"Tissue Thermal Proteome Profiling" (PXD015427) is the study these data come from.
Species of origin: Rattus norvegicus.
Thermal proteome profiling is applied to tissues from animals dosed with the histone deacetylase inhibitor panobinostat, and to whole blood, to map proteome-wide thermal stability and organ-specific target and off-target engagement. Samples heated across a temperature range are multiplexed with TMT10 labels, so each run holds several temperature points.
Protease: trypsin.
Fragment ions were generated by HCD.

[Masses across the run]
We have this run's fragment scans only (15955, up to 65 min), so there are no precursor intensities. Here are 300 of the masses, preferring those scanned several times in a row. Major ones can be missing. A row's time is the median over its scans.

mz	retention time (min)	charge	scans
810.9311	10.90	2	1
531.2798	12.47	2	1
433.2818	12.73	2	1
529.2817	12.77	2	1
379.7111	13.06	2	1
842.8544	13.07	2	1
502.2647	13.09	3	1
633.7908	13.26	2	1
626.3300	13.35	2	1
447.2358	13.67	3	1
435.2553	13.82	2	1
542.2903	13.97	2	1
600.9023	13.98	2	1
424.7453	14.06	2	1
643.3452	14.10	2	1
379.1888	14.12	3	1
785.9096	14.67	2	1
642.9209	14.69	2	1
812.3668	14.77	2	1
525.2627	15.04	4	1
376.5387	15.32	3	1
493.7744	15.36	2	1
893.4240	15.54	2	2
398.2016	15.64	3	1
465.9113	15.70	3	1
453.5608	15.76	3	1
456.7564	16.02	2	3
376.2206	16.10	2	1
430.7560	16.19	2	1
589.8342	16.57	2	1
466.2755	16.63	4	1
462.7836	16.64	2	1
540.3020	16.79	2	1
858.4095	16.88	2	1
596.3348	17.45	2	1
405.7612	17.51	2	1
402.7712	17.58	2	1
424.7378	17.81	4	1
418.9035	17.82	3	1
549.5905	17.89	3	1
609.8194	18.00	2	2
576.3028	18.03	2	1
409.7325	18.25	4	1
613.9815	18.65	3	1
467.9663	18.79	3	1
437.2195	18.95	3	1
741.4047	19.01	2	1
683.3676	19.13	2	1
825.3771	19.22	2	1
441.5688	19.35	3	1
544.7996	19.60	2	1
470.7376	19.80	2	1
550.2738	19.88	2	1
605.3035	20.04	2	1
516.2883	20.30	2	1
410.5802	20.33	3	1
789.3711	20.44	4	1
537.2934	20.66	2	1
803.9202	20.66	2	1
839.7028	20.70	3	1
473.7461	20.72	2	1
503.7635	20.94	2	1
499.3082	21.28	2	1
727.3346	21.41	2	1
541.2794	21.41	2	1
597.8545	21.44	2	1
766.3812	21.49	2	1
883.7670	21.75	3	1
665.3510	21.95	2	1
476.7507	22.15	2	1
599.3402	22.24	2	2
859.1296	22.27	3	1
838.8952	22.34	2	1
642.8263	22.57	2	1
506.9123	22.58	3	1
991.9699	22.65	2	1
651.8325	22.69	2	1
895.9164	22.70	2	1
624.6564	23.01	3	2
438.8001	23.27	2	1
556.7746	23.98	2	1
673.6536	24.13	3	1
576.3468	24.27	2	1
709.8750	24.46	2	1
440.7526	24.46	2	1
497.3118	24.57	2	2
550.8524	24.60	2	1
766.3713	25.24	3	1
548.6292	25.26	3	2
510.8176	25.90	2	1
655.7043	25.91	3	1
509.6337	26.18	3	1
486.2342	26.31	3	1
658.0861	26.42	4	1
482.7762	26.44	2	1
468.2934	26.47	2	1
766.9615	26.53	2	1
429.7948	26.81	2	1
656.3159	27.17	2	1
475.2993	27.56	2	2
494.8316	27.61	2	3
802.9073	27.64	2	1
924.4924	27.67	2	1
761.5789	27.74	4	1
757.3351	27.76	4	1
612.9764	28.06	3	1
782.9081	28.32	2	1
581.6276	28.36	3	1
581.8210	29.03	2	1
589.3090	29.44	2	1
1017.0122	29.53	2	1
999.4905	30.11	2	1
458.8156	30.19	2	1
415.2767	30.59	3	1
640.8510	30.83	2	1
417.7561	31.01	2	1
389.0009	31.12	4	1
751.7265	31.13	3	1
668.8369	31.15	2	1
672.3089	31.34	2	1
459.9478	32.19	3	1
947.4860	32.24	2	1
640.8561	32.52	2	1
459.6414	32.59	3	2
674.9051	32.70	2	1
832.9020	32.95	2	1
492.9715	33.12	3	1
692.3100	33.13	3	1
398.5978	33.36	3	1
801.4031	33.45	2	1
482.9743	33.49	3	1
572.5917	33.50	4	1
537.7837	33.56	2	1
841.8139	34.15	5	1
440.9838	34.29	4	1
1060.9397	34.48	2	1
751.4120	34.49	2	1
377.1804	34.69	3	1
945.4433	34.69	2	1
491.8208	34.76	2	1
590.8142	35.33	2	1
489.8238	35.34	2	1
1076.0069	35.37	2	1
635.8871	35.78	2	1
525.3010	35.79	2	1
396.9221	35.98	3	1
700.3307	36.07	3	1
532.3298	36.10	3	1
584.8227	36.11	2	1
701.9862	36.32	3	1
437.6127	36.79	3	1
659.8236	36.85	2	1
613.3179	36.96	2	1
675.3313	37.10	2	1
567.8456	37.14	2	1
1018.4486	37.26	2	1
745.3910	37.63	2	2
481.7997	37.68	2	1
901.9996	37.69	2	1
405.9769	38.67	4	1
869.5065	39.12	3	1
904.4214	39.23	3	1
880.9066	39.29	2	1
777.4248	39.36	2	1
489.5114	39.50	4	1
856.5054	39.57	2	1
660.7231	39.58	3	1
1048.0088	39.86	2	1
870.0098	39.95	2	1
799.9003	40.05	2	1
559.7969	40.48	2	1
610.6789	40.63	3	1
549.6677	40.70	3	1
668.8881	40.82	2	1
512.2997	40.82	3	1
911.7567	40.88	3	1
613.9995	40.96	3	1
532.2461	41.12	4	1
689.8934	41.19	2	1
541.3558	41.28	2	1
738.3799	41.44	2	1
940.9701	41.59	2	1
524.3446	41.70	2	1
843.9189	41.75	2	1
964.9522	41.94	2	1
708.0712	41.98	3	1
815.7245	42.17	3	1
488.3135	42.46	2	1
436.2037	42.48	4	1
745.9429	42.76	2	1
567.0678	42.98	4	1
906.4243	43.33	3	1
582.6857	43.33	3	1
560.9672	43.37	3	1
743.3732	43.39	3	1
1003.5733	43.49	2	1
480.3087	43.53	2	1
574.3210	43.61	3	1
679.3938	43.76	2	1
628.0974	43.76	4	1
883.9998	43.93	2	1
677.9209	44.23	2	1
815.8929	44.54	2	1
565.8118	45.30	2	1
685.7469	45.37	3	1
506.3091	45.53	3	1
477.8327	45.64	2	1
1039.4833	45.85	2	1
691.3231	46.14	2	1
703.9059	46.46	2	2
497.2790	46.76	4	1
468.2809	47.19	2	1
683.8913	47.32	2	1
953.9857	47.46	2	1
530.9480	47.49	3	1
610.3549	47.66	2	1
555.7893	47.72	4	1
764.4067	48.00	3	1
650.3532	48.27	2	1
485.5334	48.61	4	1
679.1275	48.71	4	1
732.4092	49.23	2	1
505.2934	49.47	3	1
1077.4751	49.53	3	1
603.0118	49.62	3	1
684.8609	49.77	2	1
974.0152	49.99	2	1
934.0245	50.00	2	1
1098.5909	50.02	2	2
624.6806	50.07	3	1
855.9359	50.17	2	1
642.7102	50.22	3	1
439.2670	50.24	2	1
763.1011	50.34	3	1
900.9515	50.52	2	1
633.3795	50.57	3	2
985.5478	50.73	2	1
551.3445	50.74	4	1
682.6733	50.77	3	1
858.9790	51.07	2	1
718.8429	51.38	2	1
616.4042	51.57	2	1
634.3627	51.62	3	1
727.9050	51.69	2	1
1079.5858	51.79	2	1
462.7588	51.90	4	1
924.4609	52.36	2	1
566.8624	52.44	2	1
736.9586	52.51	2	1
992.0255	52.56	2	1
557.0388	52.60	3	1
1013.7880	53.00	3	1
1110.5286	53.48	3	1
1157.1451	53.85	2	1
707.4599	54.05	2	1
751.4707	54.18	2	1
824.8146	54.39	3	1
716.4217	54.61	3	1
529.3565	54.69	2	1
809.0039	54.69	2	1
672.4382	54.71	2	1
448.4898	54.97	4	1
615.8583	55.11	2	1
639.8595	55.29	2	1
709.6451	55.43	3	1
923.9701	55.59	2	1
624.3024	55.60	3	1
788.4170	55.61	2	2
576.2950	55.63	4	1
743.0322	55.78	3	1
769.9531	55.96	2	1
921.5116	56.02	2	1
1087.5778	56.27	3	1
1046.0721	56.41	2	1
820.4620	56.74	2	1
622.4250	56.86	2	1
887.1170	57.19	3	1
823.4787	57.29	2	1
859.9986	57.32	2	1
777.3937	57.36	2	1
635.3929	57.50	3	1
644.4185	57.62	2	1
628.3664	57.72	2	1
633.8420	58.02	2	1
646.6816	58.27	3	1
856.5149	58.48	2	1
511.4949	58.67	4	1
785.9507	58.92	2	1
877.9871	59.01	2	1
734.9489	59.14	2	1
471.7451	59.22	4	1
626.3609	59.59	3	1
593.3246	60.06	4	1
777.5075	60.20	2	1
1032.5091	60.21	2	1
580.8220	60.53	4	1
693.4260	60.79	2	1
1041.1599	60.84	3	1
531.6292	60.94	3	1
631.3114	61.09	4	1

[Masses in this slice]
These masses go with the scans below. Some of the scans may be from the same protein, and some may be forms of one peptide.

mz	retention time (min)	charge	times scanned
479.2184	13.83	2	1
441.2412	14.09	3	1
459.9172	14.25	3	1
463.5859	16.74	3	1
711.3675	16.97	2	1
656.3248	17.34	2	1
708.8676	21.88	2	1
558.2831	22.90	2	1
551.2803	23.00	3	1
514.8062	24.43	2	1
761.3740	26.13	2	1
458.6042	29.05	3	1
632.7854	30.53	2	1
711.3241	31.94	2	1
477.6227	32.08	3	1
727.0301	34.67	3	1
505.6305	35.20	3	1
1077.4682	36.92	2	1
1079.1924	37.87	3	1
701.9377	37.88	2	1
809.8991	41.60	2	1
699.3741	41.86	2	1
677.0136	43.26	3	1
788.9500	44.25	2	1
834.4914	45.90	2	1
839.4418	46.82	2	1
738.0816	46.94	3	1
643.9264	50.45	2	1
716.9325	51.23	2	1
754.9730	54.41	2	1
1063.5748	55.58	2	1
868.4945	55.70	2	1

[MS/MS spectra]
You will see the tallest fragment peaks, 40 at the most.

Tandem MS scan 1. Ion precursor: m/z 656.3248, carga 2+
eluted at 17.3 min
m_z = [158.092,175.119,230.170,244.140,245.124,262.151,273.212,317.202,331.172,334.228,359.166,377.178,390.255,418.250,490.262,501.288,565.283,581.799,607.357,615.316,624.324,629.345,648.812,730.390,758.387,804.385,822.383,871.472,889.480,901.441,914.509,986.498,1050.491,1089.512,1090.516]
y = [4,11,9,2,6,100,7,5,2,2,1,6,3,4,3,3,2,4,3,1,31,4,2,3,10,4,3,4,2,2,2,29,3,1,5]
Ion assignments:
- y1-NH3, 158.09
- y1, 175.12
- cleaved tag, 230.17
- y2-H2O, 244.14
- y2-NH3, 245.12
- y2, 262.15
- b1, 317.20
- y3-H2O, 359.17
- y3, 377.18
- a2, 390.26
- b2, 418.25
- y4, 490.26
- b3-CH4SO, 501.29
- b3, 565.28
- parent-CH4SO++, 624.32
- b4-CH4SO, 629.35
- b5-CH4SO, 758.39
- b5, 822.38
- b6-CH4SO, 871.47
- b7-CH4SO, 986.50
- b7, 1050.49
What it could be:
1. (tmt)-STM(ox)QELN(deam)SR: 0.99
Protein: Keratin, type I cytoskeletal 9 (KRT9, P35527, Homo sapiens) (or a close relative), a common contaminant

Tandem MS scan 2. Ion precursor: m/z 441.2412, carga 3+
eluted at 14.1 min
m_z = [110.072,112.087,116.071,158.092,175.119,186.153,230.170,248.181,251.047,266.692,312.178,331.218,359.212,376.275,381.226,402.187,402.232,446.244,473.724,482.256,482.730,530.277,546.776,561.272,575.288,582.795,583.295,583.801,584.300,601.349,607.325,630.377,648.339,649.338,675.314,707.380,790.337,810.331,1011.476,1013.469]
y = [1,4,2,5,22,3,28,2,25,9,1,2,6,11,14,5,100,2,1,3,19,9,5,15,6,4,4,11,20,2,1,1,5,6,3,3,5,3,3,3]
Ion assignments:
- imm R-NH3, 112.09
- cleaved tag, 230.17
- y2++, 266.69
- a1, 331.22
- b1, 359.21
- y1, 376.28
- y4++, 381.23
- b2, 446.24
- b6++, 473.72
- y6++, 482.26
- b3, 561.27
- y3-NH3, 630.38
- b4, 675.31
- b5, 790.34
What it could be:
1. (tmt)-ESDNDRK(tmt): 0.99
Protein: Inositol polyphosphate-5-phosphatase A (Inpp5a, D3ZZX1)

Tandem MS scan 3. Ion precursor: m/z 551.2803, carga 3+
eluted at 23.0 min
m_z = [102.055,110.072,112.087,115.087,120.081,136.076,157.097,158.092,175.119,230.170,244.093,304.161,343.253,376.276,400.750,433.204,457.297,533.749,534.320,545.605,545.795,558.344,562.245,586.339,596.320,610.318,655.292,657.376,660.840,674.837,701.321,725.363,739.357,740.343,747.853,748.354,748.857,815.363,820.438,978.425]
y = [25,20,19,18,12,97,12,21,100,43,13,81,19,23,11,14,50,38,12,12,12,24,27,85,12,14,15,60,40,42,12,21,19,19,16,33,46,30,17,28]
Ion assignments:
- imm E, 102.06
- imm R-NH3, 112.09
- imm Y, 136.08
- y1-NH3, 158.09
- y1, 175.12
- cleaved tag, 230.17
- internal-NE, 244.09
- y2, 304.16
- b1, 343.25
- y3, 433.20
- b2, 457.30
- y8++, 533.75
- parent-NH3+++, 545.61
- b7++, 545.80
- a3, 558.34
- y4, 562.25
- b3, 586.34
- b8++, 610.32
- y10++, 655.29
- b4, 657.38
- b9++, 674.84
- y5-NH3, 701.32
- b10++, 739.36
- y6-NH3, 815.36
- b5, 820.44
- y7-NH3, 978.43
What it could be:
1. (tmt)-LNEAYNREEER: 0.99
Protein: Receptor-interacting serine/threonine-protein kinase 1 (Ripk1, A6J7H3)

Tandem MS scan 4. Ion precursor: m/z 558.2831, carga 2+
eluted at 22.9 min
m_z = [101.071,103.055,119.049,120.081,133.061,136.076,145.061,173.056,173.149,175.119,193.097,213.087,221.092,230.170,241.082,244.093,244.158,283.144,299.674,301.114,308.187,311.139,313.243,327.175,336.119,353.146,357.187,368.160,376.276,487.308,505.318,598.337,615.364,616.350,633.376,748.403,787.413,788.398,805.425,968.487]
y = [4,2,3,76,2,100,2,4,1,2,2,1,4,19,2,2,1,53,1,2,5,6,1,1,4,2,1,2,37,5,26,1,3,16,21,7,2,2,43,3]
Ion assignments:
- imm Q, 101.07
- imm F, 120.08
- imm Y, 136.08
- internal-GD-CO, 145.06
- internal-GD, 173.06
- internal-YG-CO, 193.10
- internal-YG, 221.09
- cleaved tag, 230.17
- internal-DQ, 244.09
- a2, 283.14
- internal-GDQ, 301.11
- b2, 311.14
- internal-YGD, 336.12
- b3, 368.16
- y1, 376.28
- y2-H2O, 487.31
- y2, 505.32
- y3-H2O, 615.36
- y3-NH3, 616.35
- y3, 633.38
- y4, 748.40
- y5-H2O, 787.41
- y5-NH3, 788.40
- y5, 805.43
- y6, 968.49
What it could be:
1. FYGDQEK(tmt): 0.99
Protein: Calreticulin (Calr, P18418)

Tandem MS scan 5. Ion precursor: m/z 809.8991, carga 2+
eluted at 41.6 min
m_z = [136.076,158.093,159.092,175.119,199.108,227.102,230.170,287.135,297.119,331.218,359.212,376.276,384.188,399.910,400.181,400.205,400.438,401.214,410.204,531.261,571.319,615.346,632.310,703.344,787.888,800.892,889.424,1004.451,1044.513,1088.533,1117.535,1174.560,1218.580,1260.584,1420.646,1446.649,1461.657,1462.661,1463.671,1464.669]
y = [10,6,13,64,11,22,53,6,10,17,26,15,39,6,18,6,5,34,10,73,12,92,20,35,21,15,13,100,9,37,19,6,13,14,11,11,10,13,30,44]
Ion assignments:
- y1-NH3, 158.09
- imm W, 159.09
- y1, 175.12
- internal-TP, 199.11
- internal-PE, 227.10
- cleaved tag, 230.17
- y2-NH3, 287.14
- a1, 331.22
- b1, 359.21
- y3-NH3, 384.19
- y3, 401.21
- b3, 531.26
- y5, 615.35
- b4, 632.31
- b5, 703.34
- parent-H2O++, 800.89
- b6, 889.42
- b7, 1004.45
- y9, 1088.53
- b8, 1117.54
- b9, 1218.58
- y11, 1260.58
What it could be:
1. (tmt)-EGDTAWDLTPER: 0.99
Protein: Euchromatic histone lysine methyltransferase 2 (Ehmt2, A0ABK0L391)

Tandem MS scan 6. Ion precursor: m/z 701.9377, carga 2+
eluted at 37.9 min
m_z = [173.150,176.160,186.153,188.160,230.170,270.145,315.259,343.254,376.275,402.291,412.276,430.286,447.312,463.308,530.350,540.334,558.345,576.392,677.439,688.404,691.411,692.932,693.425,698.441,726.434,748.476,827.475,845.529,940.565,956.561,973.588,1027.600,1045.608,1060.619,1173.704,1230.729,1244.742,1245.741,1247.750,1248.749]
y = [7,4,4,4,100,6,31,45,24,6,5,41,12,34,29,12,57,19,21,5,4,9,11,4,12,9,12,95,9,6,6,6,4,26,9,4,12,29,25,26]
Ion assignments:
- cleaved tag, 230.17
- internal-PAT, 270.15
- a1, 315.26
- b1, 343.25
- y1, 376.28
- a2, 402.29
- b2-H2O, 412.28
- b2, 430.29
- y2, 463.31
- a3, 530.35
- b3-H2O, 540.33
- b3, 558.35
- y3, 576.39
- y4, 677.44
- parent-H2O++, 692.93
- parent-NH3++, 693.43
- a5, 698.44
- b5, 726.43
- y5, 748.48
- b6, 827.48
- y6, 845.53
- b7, 940.57
- y7-NH3, 956.56
- y7, 973.59
- b8, 1027.60
- y8, 1060.62
What it could be:
1. (tmt)-LSQPATLSK(tmt): 0.99
Protein: Vitamin K-dependent protein C (Proc, P31394)

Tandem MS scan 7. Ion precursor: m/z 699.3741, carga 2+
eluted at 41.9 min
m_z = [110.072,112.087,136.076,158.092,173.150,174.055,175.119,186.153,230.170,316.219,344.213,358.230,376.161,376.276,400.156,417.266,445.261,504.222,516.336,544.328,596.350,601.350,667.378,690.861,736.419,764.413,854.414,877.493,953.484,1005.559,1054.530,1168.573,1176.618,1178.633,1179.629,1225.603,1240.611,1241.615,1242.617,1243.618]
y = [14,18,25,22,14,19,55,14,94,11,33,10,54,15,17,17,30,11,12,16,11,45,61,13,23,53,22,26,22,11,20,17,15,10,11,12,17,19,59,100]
Ion assignments:
- imm R-NH3, 112.09
- imm Y, 136.08
- y1-NH3, 158.09
- y1, 175.12
- cleaved tag, 230.17
- a1, 316.22
- b1, 344.21
- y2-NH3, 376.16
- a2, 417.27
- b2, 445.26
- y3-NH3, 504.22
- a3, 516.34
- b3, 544.33
- b4, 601.35
- parent-NH3++, 690.86
- a5, 736.42
- b5, 764.41
- y6, 854.41
- b6, 877.49
- y7, 953.48
- b7, 1005.56
- y8, 1054.53
What it could be:
1. (tmt)-NTVGYLQW(diox)R: 0.90
Protein: DnaJ homolog subfamily C member 11 (Dnajc11, A6IUF7)

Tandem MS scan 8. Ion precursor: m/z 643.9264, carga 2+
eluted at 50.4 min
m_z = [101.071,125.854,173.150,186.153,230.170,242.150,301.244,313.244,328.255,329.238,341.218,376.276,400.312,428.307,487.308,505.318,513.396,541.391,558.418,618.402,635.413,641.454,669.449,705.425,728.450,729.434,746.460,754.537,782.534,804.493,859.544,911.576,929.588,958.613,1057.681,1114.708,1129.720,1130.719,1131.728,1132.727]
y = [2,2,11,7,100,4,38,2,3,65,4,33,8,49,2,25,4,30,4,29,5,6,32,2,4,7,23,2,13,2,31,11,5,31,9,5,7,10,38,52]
Ion assignments:
- imm Q, 101.07
- cleaved tag, 230.17
- internal-LQ, 242.15
- a1, 301.24
- b1, 329.24
- internal-VLQ, 341.22
- y1, 376.28
- a2, 400.31
- b2, 428.31
- y2-H2O, 487.31
- y2, 505.32
- a3, 513.40
- b3, 541.39
- y3, 618.40
- parent-NH3++, 635.41
- a4, 641.45
- b4, 669.45
- y4-H2O, 728.45
- y4-NH3, 729.43
- y4, 746.46
- a5, 754.54
- b5, 782.53
- y5, 859.54
- b6, 911.58
- y6, 958.61
What it could be:
1. (tmt)-VVLQLEK(tmt): 0.99
Protein: Inositol polyphosphate-5-phosphatase A (Inpp5a, D3ZZX1) (or a close relative)

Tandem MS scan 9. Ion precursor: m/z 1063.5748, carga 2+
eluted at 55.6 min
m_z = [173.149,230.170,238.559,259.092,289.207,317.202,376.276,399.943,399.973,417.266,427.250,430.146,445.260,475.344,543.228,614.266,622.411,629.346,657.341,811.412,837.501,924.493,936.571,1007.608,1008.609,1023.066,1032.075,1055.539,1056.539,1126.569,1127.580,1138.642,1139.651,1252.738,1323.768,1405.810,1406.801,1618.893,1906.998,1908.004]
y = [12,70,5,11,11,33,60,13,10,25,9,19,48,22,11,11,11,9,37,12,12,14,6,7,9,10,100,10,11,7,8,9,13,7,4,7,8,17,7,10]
Ion assignments:
- cleaved tag, 230.17
- a1, 289.21
- b1, 317.20
- y1, 376.28
- a2, 417.27
- b2-H2O, 427.25
- b2, 445.26
- y2, 475.34
- y3, 622.41
- a4, 629.35
- b4, 657.34
- b6-CH4SO, 811.41
- y5, 837.50
- b7-CH4SO, 924.49
- y6, 936.57
- y7, 1007.61
- b8-CH4SO, 1055.54
- b8-CH4SO M+1, 1056.54
- b9-CH4SO, 1126.57
- b9-CH4SO M+1, 1127.58
- y8, 1138.64
- y11-CH4SO, 1405.81
What it could be:
1. (tmt)-SQPDM(ox)AIMAVNTFVK(tmt): 0.90
2. (tmt)-SQPDMAIM(ox)AVNTFVK(tmt): 0.05
Protein: AP-1 complex subunit beta-1 (Ap1b1, P52303)

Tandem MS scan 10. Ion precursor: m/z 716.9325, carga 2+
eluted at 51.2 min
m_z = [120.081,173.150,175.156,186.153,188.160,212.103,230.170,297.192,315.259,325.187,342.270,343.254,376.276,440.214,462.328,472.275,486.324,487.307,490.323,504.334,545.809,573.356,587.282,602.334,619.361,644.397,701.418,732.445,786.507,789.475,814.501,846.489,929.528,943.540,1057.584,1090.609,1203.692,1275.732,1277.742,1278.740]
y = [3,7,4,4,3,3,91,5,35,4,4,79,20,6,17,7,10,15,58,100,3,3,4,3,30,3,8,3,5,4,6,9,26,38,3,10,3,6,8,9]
Ion assignments:
- imm F, 120.08
- internal-PGG, 212.10
- cleaved tag, 230.17
- a1, 315.26
- internal-PGGL, 325.19
- b1, 343.25
- y1, 376.28
- internal-PGGLD, 440.21
- a2, 462.33
- y7++, 472.28
- y2-H2O, 486.32
- y2-NH3, 487.31
- b2, 490.32
- y2, 504.33
- y8++, 545.81
- y3-NH3, 602.33
- y3, 619.36
- b4, 644.40
- b5, 701.42
- y4, 732.45
- a6, 786.51
- b6, 814.50
- y6, 846.49
- b7, 929.53
- y7, 943.54
- b8, 1057.58
- y8, 1090.61
What it could be:
1. (tmt)-LFPGGLDQK(tmt): 0.99
Protein: Calreticulin (Calr, P18418)

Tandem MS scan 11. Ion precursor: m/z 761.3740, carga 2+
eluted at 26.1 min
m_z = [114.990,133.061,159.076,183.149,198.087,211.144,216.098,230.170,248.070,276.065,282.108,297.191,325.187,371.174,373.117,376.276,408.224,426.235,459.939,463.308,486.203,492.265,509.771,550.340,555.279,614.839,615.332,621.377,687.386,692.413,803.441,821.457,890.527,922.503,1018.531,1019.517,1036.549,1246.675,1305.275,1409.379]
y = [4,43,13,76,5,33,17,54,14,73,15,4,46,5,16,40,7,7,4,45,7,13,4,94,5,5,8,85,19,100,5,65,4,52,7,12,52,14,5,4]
Ion assignments:
- internal-AS, 159.08
- internal-PL-CO, 183.15
- internal-NT-H2O, 198.09
- internal-PL, 211.14
- internal-NT, 216.10
- cleaved tag, 230.17
- a2, 248.07
- b2, 276.07
- internal-PLN, 325.19
- internal-C(cam)PL, 371.17
- b3, 373.12
- y1, 376.28
- internal-PLNT, 426.24
- y2, 463.31
- b4, 486.20
- y8-H2O++, 509.77
- y3, 550.34
- internal-PLNTE, 555.28
- y10-H2O++, 614.84
- y10-NH3++, 615.33
- y4, 621.38
- y5, 692.41
- y6-H2O, 803.44
- y6, 821.46
- y7, 922.50
- y8-H2O, 1018.53
- y8-NH3, 1019.52
- y8, 1036.55
- y10, 1246.68
What it could be:
1. DC(cam)PLNTEAASSK(tmt): 0.99
Protein: AP-1 complex subunit beta-1 (Ap1b1, P52303)

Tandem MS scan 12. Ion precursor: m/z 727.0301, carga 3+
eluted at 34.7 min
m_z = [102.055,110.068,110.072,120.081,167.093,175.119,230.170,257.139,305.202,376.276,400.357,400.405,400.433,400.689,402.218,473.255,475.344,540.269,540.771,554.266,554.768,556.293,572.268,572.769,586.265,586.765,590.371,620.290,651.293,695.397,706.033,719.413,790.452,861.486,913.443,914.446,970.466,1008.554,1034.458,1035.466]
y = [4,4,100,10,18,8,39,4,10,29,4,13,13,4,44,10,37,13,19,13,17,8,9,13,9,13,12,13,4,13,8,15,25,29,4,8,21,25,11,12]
Ion assignments:
- imm E, 102.06
- imm H, 110.07
- imm F, 120.08
- cleaved tag, 230.17
- y1, 376.28
- b2, 402.22
- b3, 473.26
- y2, 475.34
- b4-CH4SO, 556.29
- b9++, 586.27
- b9++ M+1, 586.77
- y3, 590.37
- b4, 620.29
- b10-NH3++, 651.29
- y4, 719.41
- y5, 790.45
- y6, 861.49
- b7-CH4SO, 913.44
- b8-CH4SO, 970.47
- y7, 1008.55
- b8, 1034.46
- b8 M+1, 1035.47
What it could be:
1. (tmt)-GN(deam)AM(ox)VEEGHFAAEDVK(tmt): 0.98
Protein: Spectrin alpha chain, non-erythrocytic 1 (Sptan1, P16086)

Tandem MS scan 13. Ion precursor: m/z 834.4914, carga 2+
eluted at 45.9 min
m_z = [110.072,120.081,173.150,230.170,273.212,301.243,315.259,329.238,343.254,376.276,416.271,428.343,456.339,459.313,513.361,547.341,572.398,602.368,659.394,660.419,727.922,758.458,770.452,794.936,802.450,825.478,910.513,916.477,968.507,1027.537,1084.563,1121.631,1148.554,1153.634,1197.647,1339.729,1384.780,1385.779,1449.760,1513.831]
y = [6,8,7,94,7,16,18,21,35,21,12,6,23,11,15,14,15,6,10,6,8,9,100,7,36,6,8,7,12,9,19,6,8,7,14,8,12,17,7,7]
Ion assignments:
- cleaved tag, 230.17
- a1, 301.24
- b1, 329.24
- y1, 376.28
- b2, 416.27
- y3, 547.34
- b4, 602.37
- b5, 659.39
- y4, 660.42
- b6, 758.46
- parent-H2O++, 825.48
- y6, 910.51
- b9, 1121.63
- y9, 1153.63
- y11, 1339.73
What it could be:
1. (tmt)-VSVSGVSYLGNK(tmt): 0.99
Protein: Protein-glucosylgalactosylhydroxylysine glucosidase (Pgghg, A6HXL9)

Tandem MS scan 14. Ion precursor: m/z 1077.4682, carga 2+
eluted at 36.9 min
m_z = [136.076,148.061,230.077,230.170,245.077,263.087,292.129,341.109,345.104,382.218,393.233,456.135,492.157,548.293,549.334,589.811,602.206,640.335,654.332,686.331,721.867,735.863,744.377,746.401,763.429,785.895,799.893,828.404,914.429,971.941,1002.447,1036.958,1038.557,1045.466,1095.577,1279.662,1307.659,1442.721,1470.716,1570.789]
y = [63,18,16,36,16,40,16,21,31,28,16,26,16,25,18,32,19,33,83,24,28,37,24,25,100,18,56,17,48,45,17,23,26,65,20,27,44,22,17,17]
Ion assignments:
- imm Y, 136.08
- y1, 148.06
- internal-GGD, 230.08
- cleaved tag, 230.17
- y2-H2O, 245.08
- y2, 263.09
- internal-GGDD, 345.10
- b1, 393.23
- y5, 492.16
- b2, 549.33
- y6-H2O, 602.21
- b9++, 686.33
- b4-NH3, 746.40
- b4, 763.43
- b6, 1038.56
- parent-CH4SO++, 1045.47
- b7, 1095.58
- b9-CH4SO, 1307.66
- b10-CH4SO, 1470.72
What it could be:
1. (tmt)-YRVDFQGM(ox)EYQGGDDE: 0.99
Protein: Eukaryotic peptide chain release factor subunit 1 (Etf1, Q5U2Q7)

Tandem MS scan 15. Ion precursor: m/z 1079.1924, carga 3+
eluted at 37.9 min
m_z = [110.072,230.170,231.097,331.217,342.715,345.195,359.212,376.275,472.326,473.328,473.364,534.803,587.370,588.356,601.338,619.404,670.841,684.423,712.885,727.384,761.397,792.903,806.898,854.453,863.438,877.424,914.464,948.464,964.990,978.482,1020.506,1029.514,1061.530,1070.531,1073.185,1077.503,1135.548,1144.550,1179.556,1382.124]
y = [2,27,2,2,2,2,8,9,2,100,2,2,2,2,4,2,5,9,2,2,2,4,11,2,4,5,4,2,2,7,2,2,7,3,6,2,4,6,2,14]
Ion assignments:
- cleaved tag, 230.17
- internal-TE, 231.10
- a1, 331.22
- b1, 359.21
- y1, 376.28
- y2, 473.33
- y3, 588.36
- b3, 601.34
- b11++, 806.90
- b5-NH3, 854.45
- b12++, 863.44
- y5, 877.42
- y6, 948.46
- b14++, 978.48
- b15-NH3++, 1020.51
- b16-H2O++, 1070.53
- parent-NH3+++, 1073.19
- y7, 1077.50
- b17-NH3++, 1135.55
- y21++, 1382.12
What it could be:
1. (tmt)-ELENRPQENIC(cam)ITETTEAC(cam)EDPK(tmt) picked at isotope +1: 0.35
2. (tmt)-ELENRPQEN(deam)IC(cam)ITETTEAC(cam)EDPK(tmt): 0.30
3. (tmt)-ELEN(deam)RPQENIC(cam)ITETTEAC(cam)EDPK(tmt): 0.25
4. (tmt)-ELENRPQ(deam)ENIC(cam)ITETTEAC(cam)EDPK(tmt): 0.05
Protein: DnaJ heat shock protein family (Hsp40) member C21 (Dnajc21, A0A0G2QC19)

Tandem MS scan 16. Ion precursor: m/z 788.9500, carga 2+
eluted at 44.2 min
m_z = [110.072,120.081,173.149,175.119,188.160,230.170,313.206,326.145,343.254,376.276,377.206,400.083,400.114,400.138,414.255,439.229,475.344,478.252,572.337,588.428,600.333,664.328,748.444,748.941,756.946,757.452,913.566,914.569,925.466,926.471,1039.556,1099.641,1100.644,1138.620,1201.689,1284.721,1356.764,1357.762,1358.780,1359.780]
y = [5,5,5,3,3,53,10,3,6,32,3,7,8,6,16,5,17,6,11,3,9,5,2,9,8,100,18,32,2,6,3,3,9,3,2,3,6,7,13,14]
Ion assignments:
- cleaved tag, 230.17
- y1, 376.28
- b1, 377.21
- b2-CH4SO, 414.26
- y2, 475.34
- b2, 478.25
- y3, 588.43
- b3-CH4SO, 600.33
- b3, 664.33
- parent-CH4SO++, 756.95
- y6, 913.57
- b6-CH4SO, 925.47
- y7, 1099.64
What it could be:
1. (tmt)-M(ox)TWPNNIVK(tmt): 0.99
Protein: ASH2 like histone lysine methyltransferase complex subunit (Ash2l, A0A0G2JT90)

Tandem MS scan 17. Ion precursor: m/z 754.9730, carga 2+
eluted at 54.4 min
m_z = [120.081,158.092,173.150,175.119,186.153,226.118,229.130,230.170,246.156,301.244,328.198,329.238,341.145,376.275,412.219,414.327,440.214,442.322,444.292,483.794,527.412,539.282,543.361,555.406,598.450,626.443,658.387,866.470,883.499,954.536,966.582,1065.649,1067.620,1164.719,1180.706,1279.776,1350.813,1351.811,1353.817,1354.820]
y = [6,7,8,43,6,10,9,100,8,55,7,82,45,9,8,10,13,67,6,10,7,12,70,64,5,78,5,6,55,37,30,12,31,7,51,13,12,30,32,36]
Ion assignments:
- y1-NH3, 158.09
- y1, 175.12
- internal-PQ, 226.12
- y2-NH3, 229.13
- cleaved tag, 230.17
- y2, 246.16
- a1, 301.24
- y3-NH3, 328.20
- b1, 329.24
- internal-PQD, 341.15
- a2, 414.33
- internal-PQDV, 440.21
- b2, 442.32
- y4, 444.29
- a3, 527.41
- internal-PQDVV, 539.28
- y5, 543.36
- b3, 555.41
- a4, 598.45
- b4, 626.44
- y6, 658.39
- y8-NH3, 866.47
- y8, 883.50
- y9, 954.54
- b7, 966.58
- b8, 1065.65
- y10, 1067.62
- b9, 1164.72
- y11, 1180.71
What it could be:
1. (tmt)-VLLAPQDVVVAR: 0.99
Protein: Inactive tyrosine-protein kinase 7 (Ptk7, A0A8I6ALM9)

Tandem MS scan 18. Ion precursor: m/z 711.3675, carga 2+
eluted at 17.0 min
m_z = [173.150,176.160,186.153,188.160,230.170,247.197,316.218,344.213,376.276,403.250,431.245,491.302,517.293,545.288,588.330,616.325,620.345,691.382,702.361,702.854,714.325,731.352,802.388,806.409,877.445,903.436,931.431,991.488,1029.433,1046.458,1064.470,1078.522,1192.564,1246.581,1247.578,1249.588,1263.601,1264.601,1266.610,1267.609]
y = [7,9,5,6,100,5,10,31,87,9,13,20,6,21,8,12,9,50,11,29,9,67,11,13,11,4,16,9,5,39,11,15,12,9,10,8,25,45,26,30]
Ion assignments:
- cleaved tag, 230.17
- a1, 316.22
- b1, 344.21
- y1, 376.28
- a2, 403.25
- b2, 431.25
- y2, 491.30
- a3, 517.29
- b3, 545.29
- a4, 588.33
- b4, 616.33
- y3, 620.35
- y4, 691.38
- parent-H2O++, 702.36
- parent-NH3++, 702.85
- b5-NH3, 714.33
- b5, 731.35
- b6, 802.39
- y5, 806.41
- y6, 877.45
- a7, 903.44
- b7, 931.43
- y7, 991.49
- b8-NH3, 1029.43
- b8, 1046.46
- y8, 1078.52
What it could be:
1. (tmt)-NSNADAEDK(tmt): 0.99
Protein: Polyglutamine-binding protein 1 (Pqbp1, Q6PCT5)

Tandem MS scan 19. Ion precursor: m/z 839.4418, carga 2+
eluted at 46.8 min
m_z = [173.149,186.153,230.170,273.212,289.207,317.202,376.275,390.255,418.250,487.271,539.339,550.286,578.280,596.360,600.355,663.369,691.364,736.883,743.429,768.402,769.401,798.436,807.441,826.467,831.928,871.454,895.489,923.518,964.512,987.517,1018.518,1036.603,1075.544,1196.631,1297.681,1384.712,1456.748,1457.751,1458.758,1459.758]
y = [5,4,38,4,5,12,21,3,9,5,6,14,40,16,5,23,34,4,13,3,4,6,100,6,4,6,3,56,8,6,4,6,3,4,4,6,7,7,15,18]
Ion assignments:
- cleaved tag, 230.17
- a1, 289.21
- b1, 317.20
- y1, 376.28
- a2, 390.26
- b2, 418.25
- y2, 539.34
- a3, 550.29
- b3, 578.28
- y3, 596.36
- a4, 663.37
- b4, 691.36
- y4, 743.43
- parent-CH4SO++, 807.44
- y5-CH4SO, 826.47
- b6-CH4SO, 871.45
- y6-CH4SO, 923.52
- y6, 987.52
- b7-CH4SO, 1018.52
- y7-CH4SO, 1036.60
- b8-CH4SO, 1075.54
- y8-CH4SO, 1196.63
- y9-CH4SO, 1297.68
What it could be:
1. (tmt)-STC(cam)LPM(ox)FGYK(tmt): 0.99
Protein: Integrin beta-3 (Itgb3, Q8R2H2)

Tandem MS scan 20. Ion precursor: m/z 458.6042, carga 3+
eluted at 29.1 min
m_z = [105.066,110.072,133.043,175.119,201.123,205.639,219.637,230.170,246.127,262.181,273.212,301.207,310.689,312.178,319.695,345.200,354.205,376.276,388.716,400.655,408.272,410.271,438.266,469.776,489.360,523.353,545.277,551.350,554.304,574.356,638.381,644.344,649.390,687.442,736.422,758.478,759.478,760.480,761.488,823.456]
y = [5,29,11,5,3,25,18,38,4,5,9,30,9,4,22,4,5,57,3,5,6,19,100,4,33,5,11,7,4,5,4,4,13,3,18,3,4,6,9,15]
Ion assignments:
- imm H, 110.07
- imm C(cam), 133.04
- internal-IS, 201.12
- b2++, 219.64
- cleaved tag, 230.17
- a1, 273.21
- b1, 301.21
- b4-H2O++, 310.69
- b4++, 319.70
- b5-H2O++, 354.21
- y1, 376.28
- a2, 410.27
- b2, 438.27
- y2, 489.36
- a3, 523.35
- b3, 551.35
- b4, 638.38
- y3, 649.39
- y4, 736.42
- y5, 823.46
What it could be:
1. (tmt)-AHISSC(cam)LK(tmt): 0.99
Protein: E3 ubiquitin-protein ligase RNF166 (Rnf166, Q6J1I7)

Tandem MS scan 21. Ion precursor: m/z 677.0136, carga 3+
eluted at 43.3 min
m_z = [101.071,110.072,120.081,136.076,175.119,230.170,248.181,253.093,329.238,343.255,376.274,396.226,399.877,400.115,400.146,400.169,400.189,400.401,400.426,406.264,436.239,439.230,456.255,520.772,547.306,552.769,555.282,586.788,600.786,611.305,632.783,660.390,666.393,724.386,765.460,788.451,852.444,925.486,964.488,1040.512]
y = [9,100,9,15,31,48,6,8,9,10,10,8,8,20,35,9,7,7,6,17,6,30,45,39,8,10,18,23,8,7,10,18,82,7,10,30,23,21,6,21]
Ion assignments:
- imm Q, 101.07
- imm H, 110.07
- imm F, 120.08
- y1, 175.12
- cleaved tag, 230.17
- internal-HD, 253.09
- y4-NH3, 439.23
- y4, 456.26
- b3-CH4SO, 547.31
- b7++, 552.77
- b3, 611.31
- b8++, 632.78
- b4-CH4SO, 660.39
- y6, 666.39
- b4, 724.39
- y7, 765.46
- b5-CH4SO, 788.45
- b5, 852.44
- y8, 925.49
- y9, 1040.51
What it could be:
1. (tmt)-M(ox)FSLQHDC(cam)VPLPPSR: 0.99
Protein: Receptor-interacting serine/threonine-protein kinase 1 (Ripk1, A6J7H3)

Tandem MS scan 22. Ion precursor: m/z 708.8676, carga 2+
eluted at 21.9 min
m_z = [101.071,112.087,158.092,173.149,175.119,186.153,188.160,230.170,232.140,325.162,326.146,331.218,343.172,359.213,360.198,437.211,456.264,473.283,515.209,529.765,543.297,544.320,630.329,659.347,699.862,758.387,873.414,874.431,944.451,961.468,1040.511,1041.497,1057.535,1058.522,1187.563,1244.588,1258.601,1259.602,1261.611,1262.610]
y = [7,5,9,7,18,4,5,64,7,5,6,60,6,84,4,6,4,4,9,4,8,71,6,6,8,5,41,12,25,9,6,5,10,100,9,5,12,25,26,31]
Ion assignments:
- imm Q, 101.07
- imm R-NH3, 112.09
- y1-NH3, 158.09
- y1, 175.12
- cleaved tag, 230.17
- y2, 232.14
- a1, 331.22
- y3-NH3, 343.17
- b1, 359.21
- y3, 360.20
- b2, 456.26
- y4, 473.28
- internal-PSSQD, 515.21
- y10++, 529.77
- b3, 543.30
- y5, 544.32
- b4, 630.33
- y6, 659.35
- parent-H2O++, 699.86
- b5, 758.39
- b6, 873.41
- y8, 874.43
- b7, 944.45
- y9, 961.47
- b8-NH3, 1040.51
- y10-NH3, 1041.50
- b8, 1057.54
- y10, 1058.52
What it could be:
1. (tmt)-EPSSQDALQGR: 0.99
Protein: Inactive tyrosine-protein kinase 7 (Ptk7, A0A8I6ALM9)

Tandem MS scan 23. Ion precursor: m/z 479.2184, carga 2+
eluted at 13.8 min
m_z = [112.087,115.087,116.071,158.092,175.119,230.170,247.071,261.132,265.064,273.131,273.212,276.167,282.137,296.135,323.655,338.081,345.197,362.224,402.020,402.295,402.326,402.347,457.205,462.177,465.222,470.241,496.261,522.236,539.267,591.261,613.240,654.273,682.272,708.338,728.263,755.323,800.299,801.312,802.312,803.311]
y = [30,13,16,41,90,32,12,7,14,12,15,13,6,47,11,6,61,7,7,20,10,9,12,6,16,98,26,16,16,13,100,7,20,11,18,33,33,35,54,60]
Ion assignments: nothing assigned
What it could be: no confident match

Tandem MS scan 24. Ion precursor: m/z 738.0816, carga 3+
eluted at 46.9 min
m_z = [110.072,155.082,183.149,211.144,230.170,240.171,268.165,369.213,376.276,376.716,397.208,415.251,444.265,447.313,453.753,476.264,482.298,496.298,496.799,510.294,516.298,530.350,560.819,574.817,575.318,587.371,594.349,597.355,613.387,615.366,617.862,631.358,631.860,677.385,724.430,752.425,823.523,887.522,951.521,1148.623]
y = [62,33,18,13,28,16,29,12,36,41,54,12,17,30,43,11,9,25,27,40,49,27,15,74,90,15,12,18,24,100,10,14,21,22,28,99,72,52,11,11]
Ion assignments:
- imm H, 110.07
- internal-PG, 155.08
- internal-LP-CO, 183.15
- internal-LP, 211.14
- cleaved tag, 230.17
- internal-PGL, 268.17
- y1, 376.28
- b5++, 376.72
- internal-PGLE, 397.21
- b2, 415.25
- y6-CH4SO++, 444.27
- y2, 447.31
- b7++, 453.75
- y6++, 476.26
- b8++, 510.29
- b3, 516.30
- y3-CH4SO, 530.35
- b9++, 574.82
- b9++ M+1, 575.32
- a4, 587.37
- y3, 594.35
- b4-H2O, 597.36
- b4, 615.37
- b10++, 631.36
- b10++ M+1, 631.86
- y4-CH4SO, 677.39
- a5, 724.43
- b5, 752.43
- y6-CH4SO, 887.52
- y6, 951.52
- b9, 1148.62
What it could be:
1. (tmt)-NATVHPGLELPLM(ox)M(ox)AK(tmt): 0.99
Protein: Phosphoribosyl pyrophosphate synthase-associated protein 1 (Prpsap1, Q63468)

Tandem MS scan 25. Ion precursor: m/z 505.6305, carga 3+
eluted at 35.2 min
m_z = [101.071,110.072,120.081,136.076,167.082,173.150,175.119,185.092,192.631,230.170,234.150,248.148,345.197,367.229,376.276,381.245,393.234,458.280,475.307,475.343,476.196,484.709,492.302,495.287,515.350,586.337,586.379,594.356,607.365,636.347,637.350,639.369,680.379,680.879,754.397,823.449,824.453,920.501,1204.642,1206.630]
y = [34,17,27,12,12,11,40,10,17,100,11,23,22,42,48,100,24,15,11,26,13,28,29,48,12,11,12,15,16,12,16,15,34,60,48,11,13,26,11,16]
Ion assignments:
- imm Q, 101.07
- imm F, 120.08
- imm Y, 136.08
- y1, 175.12
- cleaved tag, 230.17
- y4++, 381.25
- b1, 393.23
- b2, 492.30
- y2-NH3, 515.35
- b3, 639.37
- b4, 754.40
What it could be:
1. (tmt)-YVFDTQK(tmt)R: 0.98
Protein: Selenocysteine-specific elongation factor (Eefsec, A0A8I6AN39)

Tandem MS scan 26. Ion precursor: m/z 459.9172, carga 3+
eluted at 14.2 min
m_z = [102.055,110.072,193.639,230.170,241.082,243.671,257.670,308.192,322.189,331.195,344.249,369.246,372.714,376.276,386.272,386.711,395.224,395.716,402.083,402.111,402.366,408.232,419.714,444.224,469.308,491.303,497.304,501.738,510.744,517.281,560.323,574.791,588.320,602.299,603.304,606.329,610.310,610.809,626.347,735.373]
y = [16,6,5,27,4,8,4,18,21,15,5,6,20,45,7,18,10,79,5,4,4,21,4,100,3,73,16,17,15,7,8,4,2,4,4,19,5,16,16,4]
Ion assignments:
- imm E, 102.06
- b1++, 193.64
- cleaved tag, 230.17
- b2++, 257.67
- b3++, 322.19
- y1, 376.28
- b1, 386.27
- b4++, 386.71
- b5++, 444.22
- y2, 491.30
- b2-NH3, 497.30
- b6++, 501.74
- y3-H2O, 588.32
- y3, 606.33
- b3-NH3, 626.35
- y4, 735.37
What it could be:
1. (tmt)-RQEEN(deam)DK(tmt): 0.99
Protein: Spectrin alpha chain, non-erythrocytic 1 (Sptan1, P16086)

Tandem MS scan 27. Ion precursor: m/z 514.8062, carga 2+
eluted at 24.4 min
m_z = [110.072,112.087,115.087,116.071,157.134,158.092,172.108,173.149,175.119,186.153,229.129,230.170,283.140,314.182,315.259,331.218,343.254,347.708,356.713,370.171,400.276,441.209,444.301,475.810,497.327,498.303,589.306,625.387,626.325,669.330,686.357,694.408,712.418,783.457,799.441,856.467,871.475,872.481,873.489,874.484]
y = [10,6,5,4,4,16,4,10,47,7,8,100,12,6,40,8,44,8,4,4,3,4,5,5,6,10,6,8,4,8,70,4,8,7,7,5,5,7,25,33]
Ion assignments:
- imm R-NH3, 112.09
- y1-NH3, 158.09
- y1, 175.12
- y2-NH3, 229.13
- cleaved tag, 230.17
- internal-PGQ, 283.14
- a1, 315.26
- b1, 343.25
- internal-PGQS, 370.17
- internal-PGQSA, 441.21
- b3, 497.33
- y6, 589.31
- b4, 625.39
- y7-NH3, 669.33
- y7, 686.36
- b5-H2O, 694.41
- b5, 712.42
- b6, 783.46
What it could be:
1. (tmt)-LPGQSAAR: 0.99
Protein: Serine--tRNA ligase, mitochondrial (Sars2, D3ZM09)

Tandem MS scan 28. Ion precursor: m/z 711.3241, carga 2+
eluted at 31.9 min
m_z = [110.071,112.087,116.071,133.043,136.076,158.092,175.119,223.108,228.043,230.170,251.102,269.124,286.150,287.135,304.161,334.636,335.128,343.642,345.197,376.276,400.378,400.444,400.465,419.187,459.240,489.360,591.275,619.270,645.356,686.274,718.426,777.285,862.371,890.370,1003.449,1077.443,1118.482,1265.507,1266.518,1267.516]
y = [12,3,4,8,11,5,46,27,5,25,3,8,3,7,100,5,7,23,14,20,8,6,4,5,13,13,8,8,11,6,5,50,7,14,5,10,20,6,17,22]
Ion assignments: nothing assigned
What it could be: no confident match

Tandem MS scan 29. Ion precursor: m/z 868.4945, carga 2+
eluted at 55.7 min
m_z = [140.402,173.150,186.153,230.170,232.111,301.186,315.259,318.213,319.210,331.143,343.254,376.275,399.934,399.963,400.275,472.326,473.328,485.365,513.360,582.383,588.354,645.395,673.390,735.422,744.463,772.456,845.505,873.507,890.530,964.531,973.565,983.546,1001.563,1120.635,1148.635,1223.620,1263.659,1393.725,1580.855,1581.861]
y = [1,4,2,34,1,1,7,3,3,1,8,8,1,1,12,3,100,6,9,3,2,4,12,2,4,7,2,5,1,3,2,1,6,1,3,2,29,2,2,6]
Ion assignments:
- cleaved tag, 230.17
- a1, 315.26
- internal-GIC(cam), 331.14
- b1, 343.25
- y1, 376.28
- b2, 400.28
- y2, 473.33
- a3, 485.37
- b3, 513.36
- y3, 588.35
- a4, 645.40
- b4, 673.39
- y4, 735.42
- a5, 744.46
- b5, 772.46
- a6, 845.51
- b6, 873.51
- y6, 964.53
- a7, 973.57
- b7-H2O, 983.55
- b7, 1001.56
- a8, 1120.64
- b8, 1148.64
- y8, 1223.62
- b9, 1263.66
- y10, 1393.73
What it could be:
1. (tmt)-LGIC(cam)VTQFDPK(tmt): 0.99
Protein: Selenocysteine-specific elongation factor (Eefsec, A0A8I6AN39)

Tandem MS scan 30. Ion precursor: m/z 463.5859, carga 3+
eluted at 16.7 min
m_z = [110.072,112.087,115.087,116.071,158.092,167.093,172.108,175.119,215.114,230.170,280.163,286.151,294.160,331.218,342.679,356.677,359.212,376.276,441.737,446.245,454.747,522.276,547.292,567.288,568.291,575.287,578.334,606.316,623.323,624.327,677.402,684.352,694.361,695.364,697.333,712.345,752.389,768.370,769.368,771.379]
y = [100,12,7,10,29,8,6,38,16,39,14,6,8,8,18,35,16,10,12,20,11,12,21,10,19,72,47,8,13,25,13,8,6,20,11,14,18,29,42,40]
Ion assignments:
- imm H, 110.07
- cleaved tag, 230.17
- b4++, 356.68
- y1, 376.28
- b2, 446.25
- a3, 547.29
- b3, 575.29
- y3, 578.33
- y4, 677.40
- a4, 684.35
- b4, 712.35
What it could be:
1. (tmt)-SEEHVDSK(tmt): 0.95
Protein: Microtubule-associated protein 2 (Map2, P15146)

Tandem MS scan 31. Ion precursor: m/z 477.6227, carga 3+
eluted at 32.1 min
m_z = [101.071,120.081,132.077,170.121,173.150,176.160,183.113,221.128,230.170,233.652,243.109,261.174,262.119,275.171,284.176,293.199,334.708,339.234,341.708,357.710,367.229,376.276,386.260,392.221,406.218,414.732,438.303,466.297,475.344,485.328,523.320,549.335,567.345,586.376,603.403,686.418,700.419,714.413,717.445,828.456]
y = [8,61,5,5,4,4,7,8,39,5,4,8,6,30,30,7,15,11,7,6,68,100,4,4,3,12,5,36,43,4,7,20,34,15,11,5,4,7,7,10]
Ion assignments:
- imm Q, 101.07
- imm F, 120.08
- cleaved tag, 230.17
- b2++, 233.65
- internal-NQ, 243.11
- internal-FN, 262.12
- b3-H2O++, 275.17
- b3++, 284.18
- a1, 339.23
- b4++, 357.71
- b1, 367.23
- y1, 376.28
- b5-NH3++, 406.22
- b5++, 414.73
- a2, 438.30
- b2, 466.30
- y2, 475.34
- b3-H2O, 549.34
- b3, 567.35
- y3-NH3, 586.38
- y3, 603.40
- a4, 686.42
- y4-NH3, 700.42
- b4, 714.41
- y4, 717.45
- b5, 828.46
What it could be:
1. (tmt)-HVTFNQVK(tmt): 0.99
Protein: Tryptophan--tRNA ligase, cytoplasmic (Wars1, Q6P7B0)

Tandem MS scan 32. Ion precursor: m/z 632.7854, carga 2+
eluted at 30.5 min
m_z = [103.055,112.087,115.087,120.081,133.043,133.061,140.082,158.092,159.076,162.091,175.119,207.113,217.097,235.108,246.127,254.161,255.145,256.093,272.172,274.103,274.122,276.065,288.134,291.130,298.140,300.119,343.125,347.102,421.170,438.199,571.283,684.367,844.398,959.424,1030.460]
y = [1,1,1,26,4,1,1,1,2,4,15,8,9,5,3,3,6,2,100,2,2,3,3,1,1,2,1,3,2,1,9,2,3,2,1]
Ion assignments:
- imm R-NH3, 112.09
- imm F, 120.08
- imm C(cam), 133.04
- y1-NH3, 158.09
- internal-SA, 159.08
- y1, 175.12
- a2, 207.11
- b2-H2O, 217.10
- b2, 235.11
- internal-C(cam)L-CO, 246.13
- y2-H2O, 254.16
- y2-NH3, 255.15
- internal-SAD-H2O, 256.09
- y2, 272.17
- internal-SAD, 274.10
- internal-C(cam)L, 274.12
- internal-DC(cam), 276.07
- b3-H2O, 288.13
- internal-PSD, 300.12
- internal-ADC(cam), 347.10
- b4, 421.17
- y5, 571.28
- y6, 684.37
- y7, 844.40
- y8, 959.42
- y9, 1030.46
What it could be:
1. FSADC(cam)LPSDPR: 0.99
Protein: Protein-glucosylgalactosylhydroxylysine glucosidase (Pgghg, A6HXL9)

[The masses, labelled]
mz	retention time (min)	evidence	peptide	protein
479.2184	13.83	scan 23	unknown	-
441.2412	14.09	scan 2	(tmt)-ESDNDRK(tmt)	Inpp5a
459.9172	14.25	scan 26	(tmt)-RQEEN(deam)DK(tmt)	Sptan1
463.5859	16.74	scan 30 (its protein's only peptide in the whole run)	(tmt)-SEEHVDSK(tmt)	Map2 (rests on one peptide)
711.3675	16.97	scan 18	(tmt)-NSNADAEDK(tmt)	Pqbp1
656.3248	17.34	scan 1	(tmt)-STM(ox)QELN(deam)SR	KRT9 of Homo sapiens (or a close relative), a contaminant
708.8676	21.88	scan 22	(tmt)-EPSSQDALQGR	Ptk7
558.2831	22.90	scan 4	FYGDQEK(tmt)	Calr
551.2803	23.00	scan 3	(tmt)-LNEAYNREEER	Ripk1
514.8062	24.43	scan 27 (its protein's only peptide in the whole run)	(tmt)-LPGQSAAR	Sars2 (rests on one peptide)
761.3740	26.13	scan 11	DC(cam)PLNTEAASSK(tmt)	Ap1b1
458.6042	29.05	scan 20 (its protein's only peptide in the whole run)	(tmt)-AHISSC(cam)LK(tmt)	Rnf166 (rests on one peptide)
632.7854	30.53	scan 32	FSADC(cam)LPSDPR	Pgghg
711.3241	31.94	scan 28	unknown	-
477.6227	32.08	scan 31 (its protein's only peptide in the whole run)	(tmt)-HVTFNQVK(tmt)	Wars1 (rests on one peptide)
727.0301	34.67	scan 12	(tmt)-GN(deam)AM(ox)VEEGHFAAEDVK(tmt)	Sptan1
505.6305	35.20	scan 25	(tmt)-YVFDTQK(tmt)R	Eefsec
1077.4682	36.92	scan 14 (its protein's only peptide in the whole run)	(tmt)-YRVDFQGM(ox)EYQGGDDE	Etf1 (rests on one peptide)
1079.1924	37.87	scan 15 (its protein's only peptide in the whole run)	(tmt)-ELENRPQENIC(cam)ITETTEAC(cam)EDPK(tmt) picked at isotope +1 (uncertain)	Dnajc21 (rests on one peptide)
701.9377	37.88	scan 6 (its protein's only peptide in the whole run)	(tmt)-LSQPATLSK(tmt)	Proc (rests on one peptide)
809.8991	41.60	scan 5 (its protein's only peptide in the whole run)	(tmt)-EGDTAWDLTPER	Ehmt2 (rests on one peptide)
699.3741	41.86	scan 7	(tmt)-NTVGYLQW(diox)R	Dnajc11
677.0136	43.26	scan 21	(tmt)-M(ox)FSLQHDC(cam)VPLPPSR	Ripk1
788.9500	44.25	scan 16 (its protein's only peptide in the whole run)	(tmt)-M(ox)TWPNNIVK(tmt)	Ash2l (rests on one peptide)
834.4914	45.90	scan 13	(tmt)-VSVSGVSYLGNK(tmt)	Pgghg
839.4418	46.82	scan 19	(tmt)-STC(cam)LPM(ox)FGYK(tmt)	Itgb3
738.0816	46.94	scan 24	(tmt)-NATVHPGLELPLM(ox)M(ox)AK(tmt)	Prpsap1
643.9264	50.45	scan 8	(tmt)-VVLQLEK(tmt)	Inpp5a (or a close relative)
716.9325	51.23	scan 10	(tmt)-LFPGGLDQK(tmt)	Calr
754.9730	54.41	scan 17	(tmt)-VLLAPQDVVVAR	Ptk7
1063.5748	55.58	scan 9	(tmt)-SQPDM(ox)AIMAVNTFVK(tmt) (site uncertain)	Ap1b1
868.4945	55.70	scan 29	(tmt)-LGIC(cam)VTQFDPK(tmt)	Eefsec

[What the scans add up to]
- Scans 2 and 8: 2 peptides of Inositol polyphosphate-5-phosphatase A (Inpp5a, D3ZZX1). These scans cover residues 270-283 of its 412 residues. 1 of the peptides could also come from a close relative.
- Scans 3 and 21: 2 peptides of Receptor-interacting serine/threonine-protein kinase 1 (Ripk1, A6J7H3). These scans cover residues 318-332 and 399-409 of its 658 residues.
- Scans 4 and 10: 2 peptides of Calreticulin (Calr, P18418). These scans cover residues 56-62 and 112-120 of its 416 residues.
- Scans 9 and 11: 2 peptides of AP-1 complex subunit beta-1 (Ap1b1, P52303). These scans cover residues 79-93 and 868-879 of its 949 residues.
- Scans 12 and 26: 2 peptides of Spectrin alpha chain, non-erythrocytic 1 (Sptan1, P16086). These scans cover residues 847-862 and 2199-2205 of its 2472 residues.
- Scans 13 and 32: 2 peptides of Protein-glucosylgalactosylhydroxylysine glucosidase (Pgghg, A6HXL9). These scans cover residues 11-21 and 621-632 of its 697 residues.
- Scans 17 and 22: 2 peptides of Inactive tyrosine-protein kinase 7 (Ptk7, A0A8I6ALM9). These scans cover residues 46-56 and 236-247 of its 1079 residues.
- Scans 25 and 29: 2 peptides of Selenocysteine-specific elongation factor (Eefsec, A0A8I6AN39). These scans cover residues 272-282 and 571-578 of its 586 residues.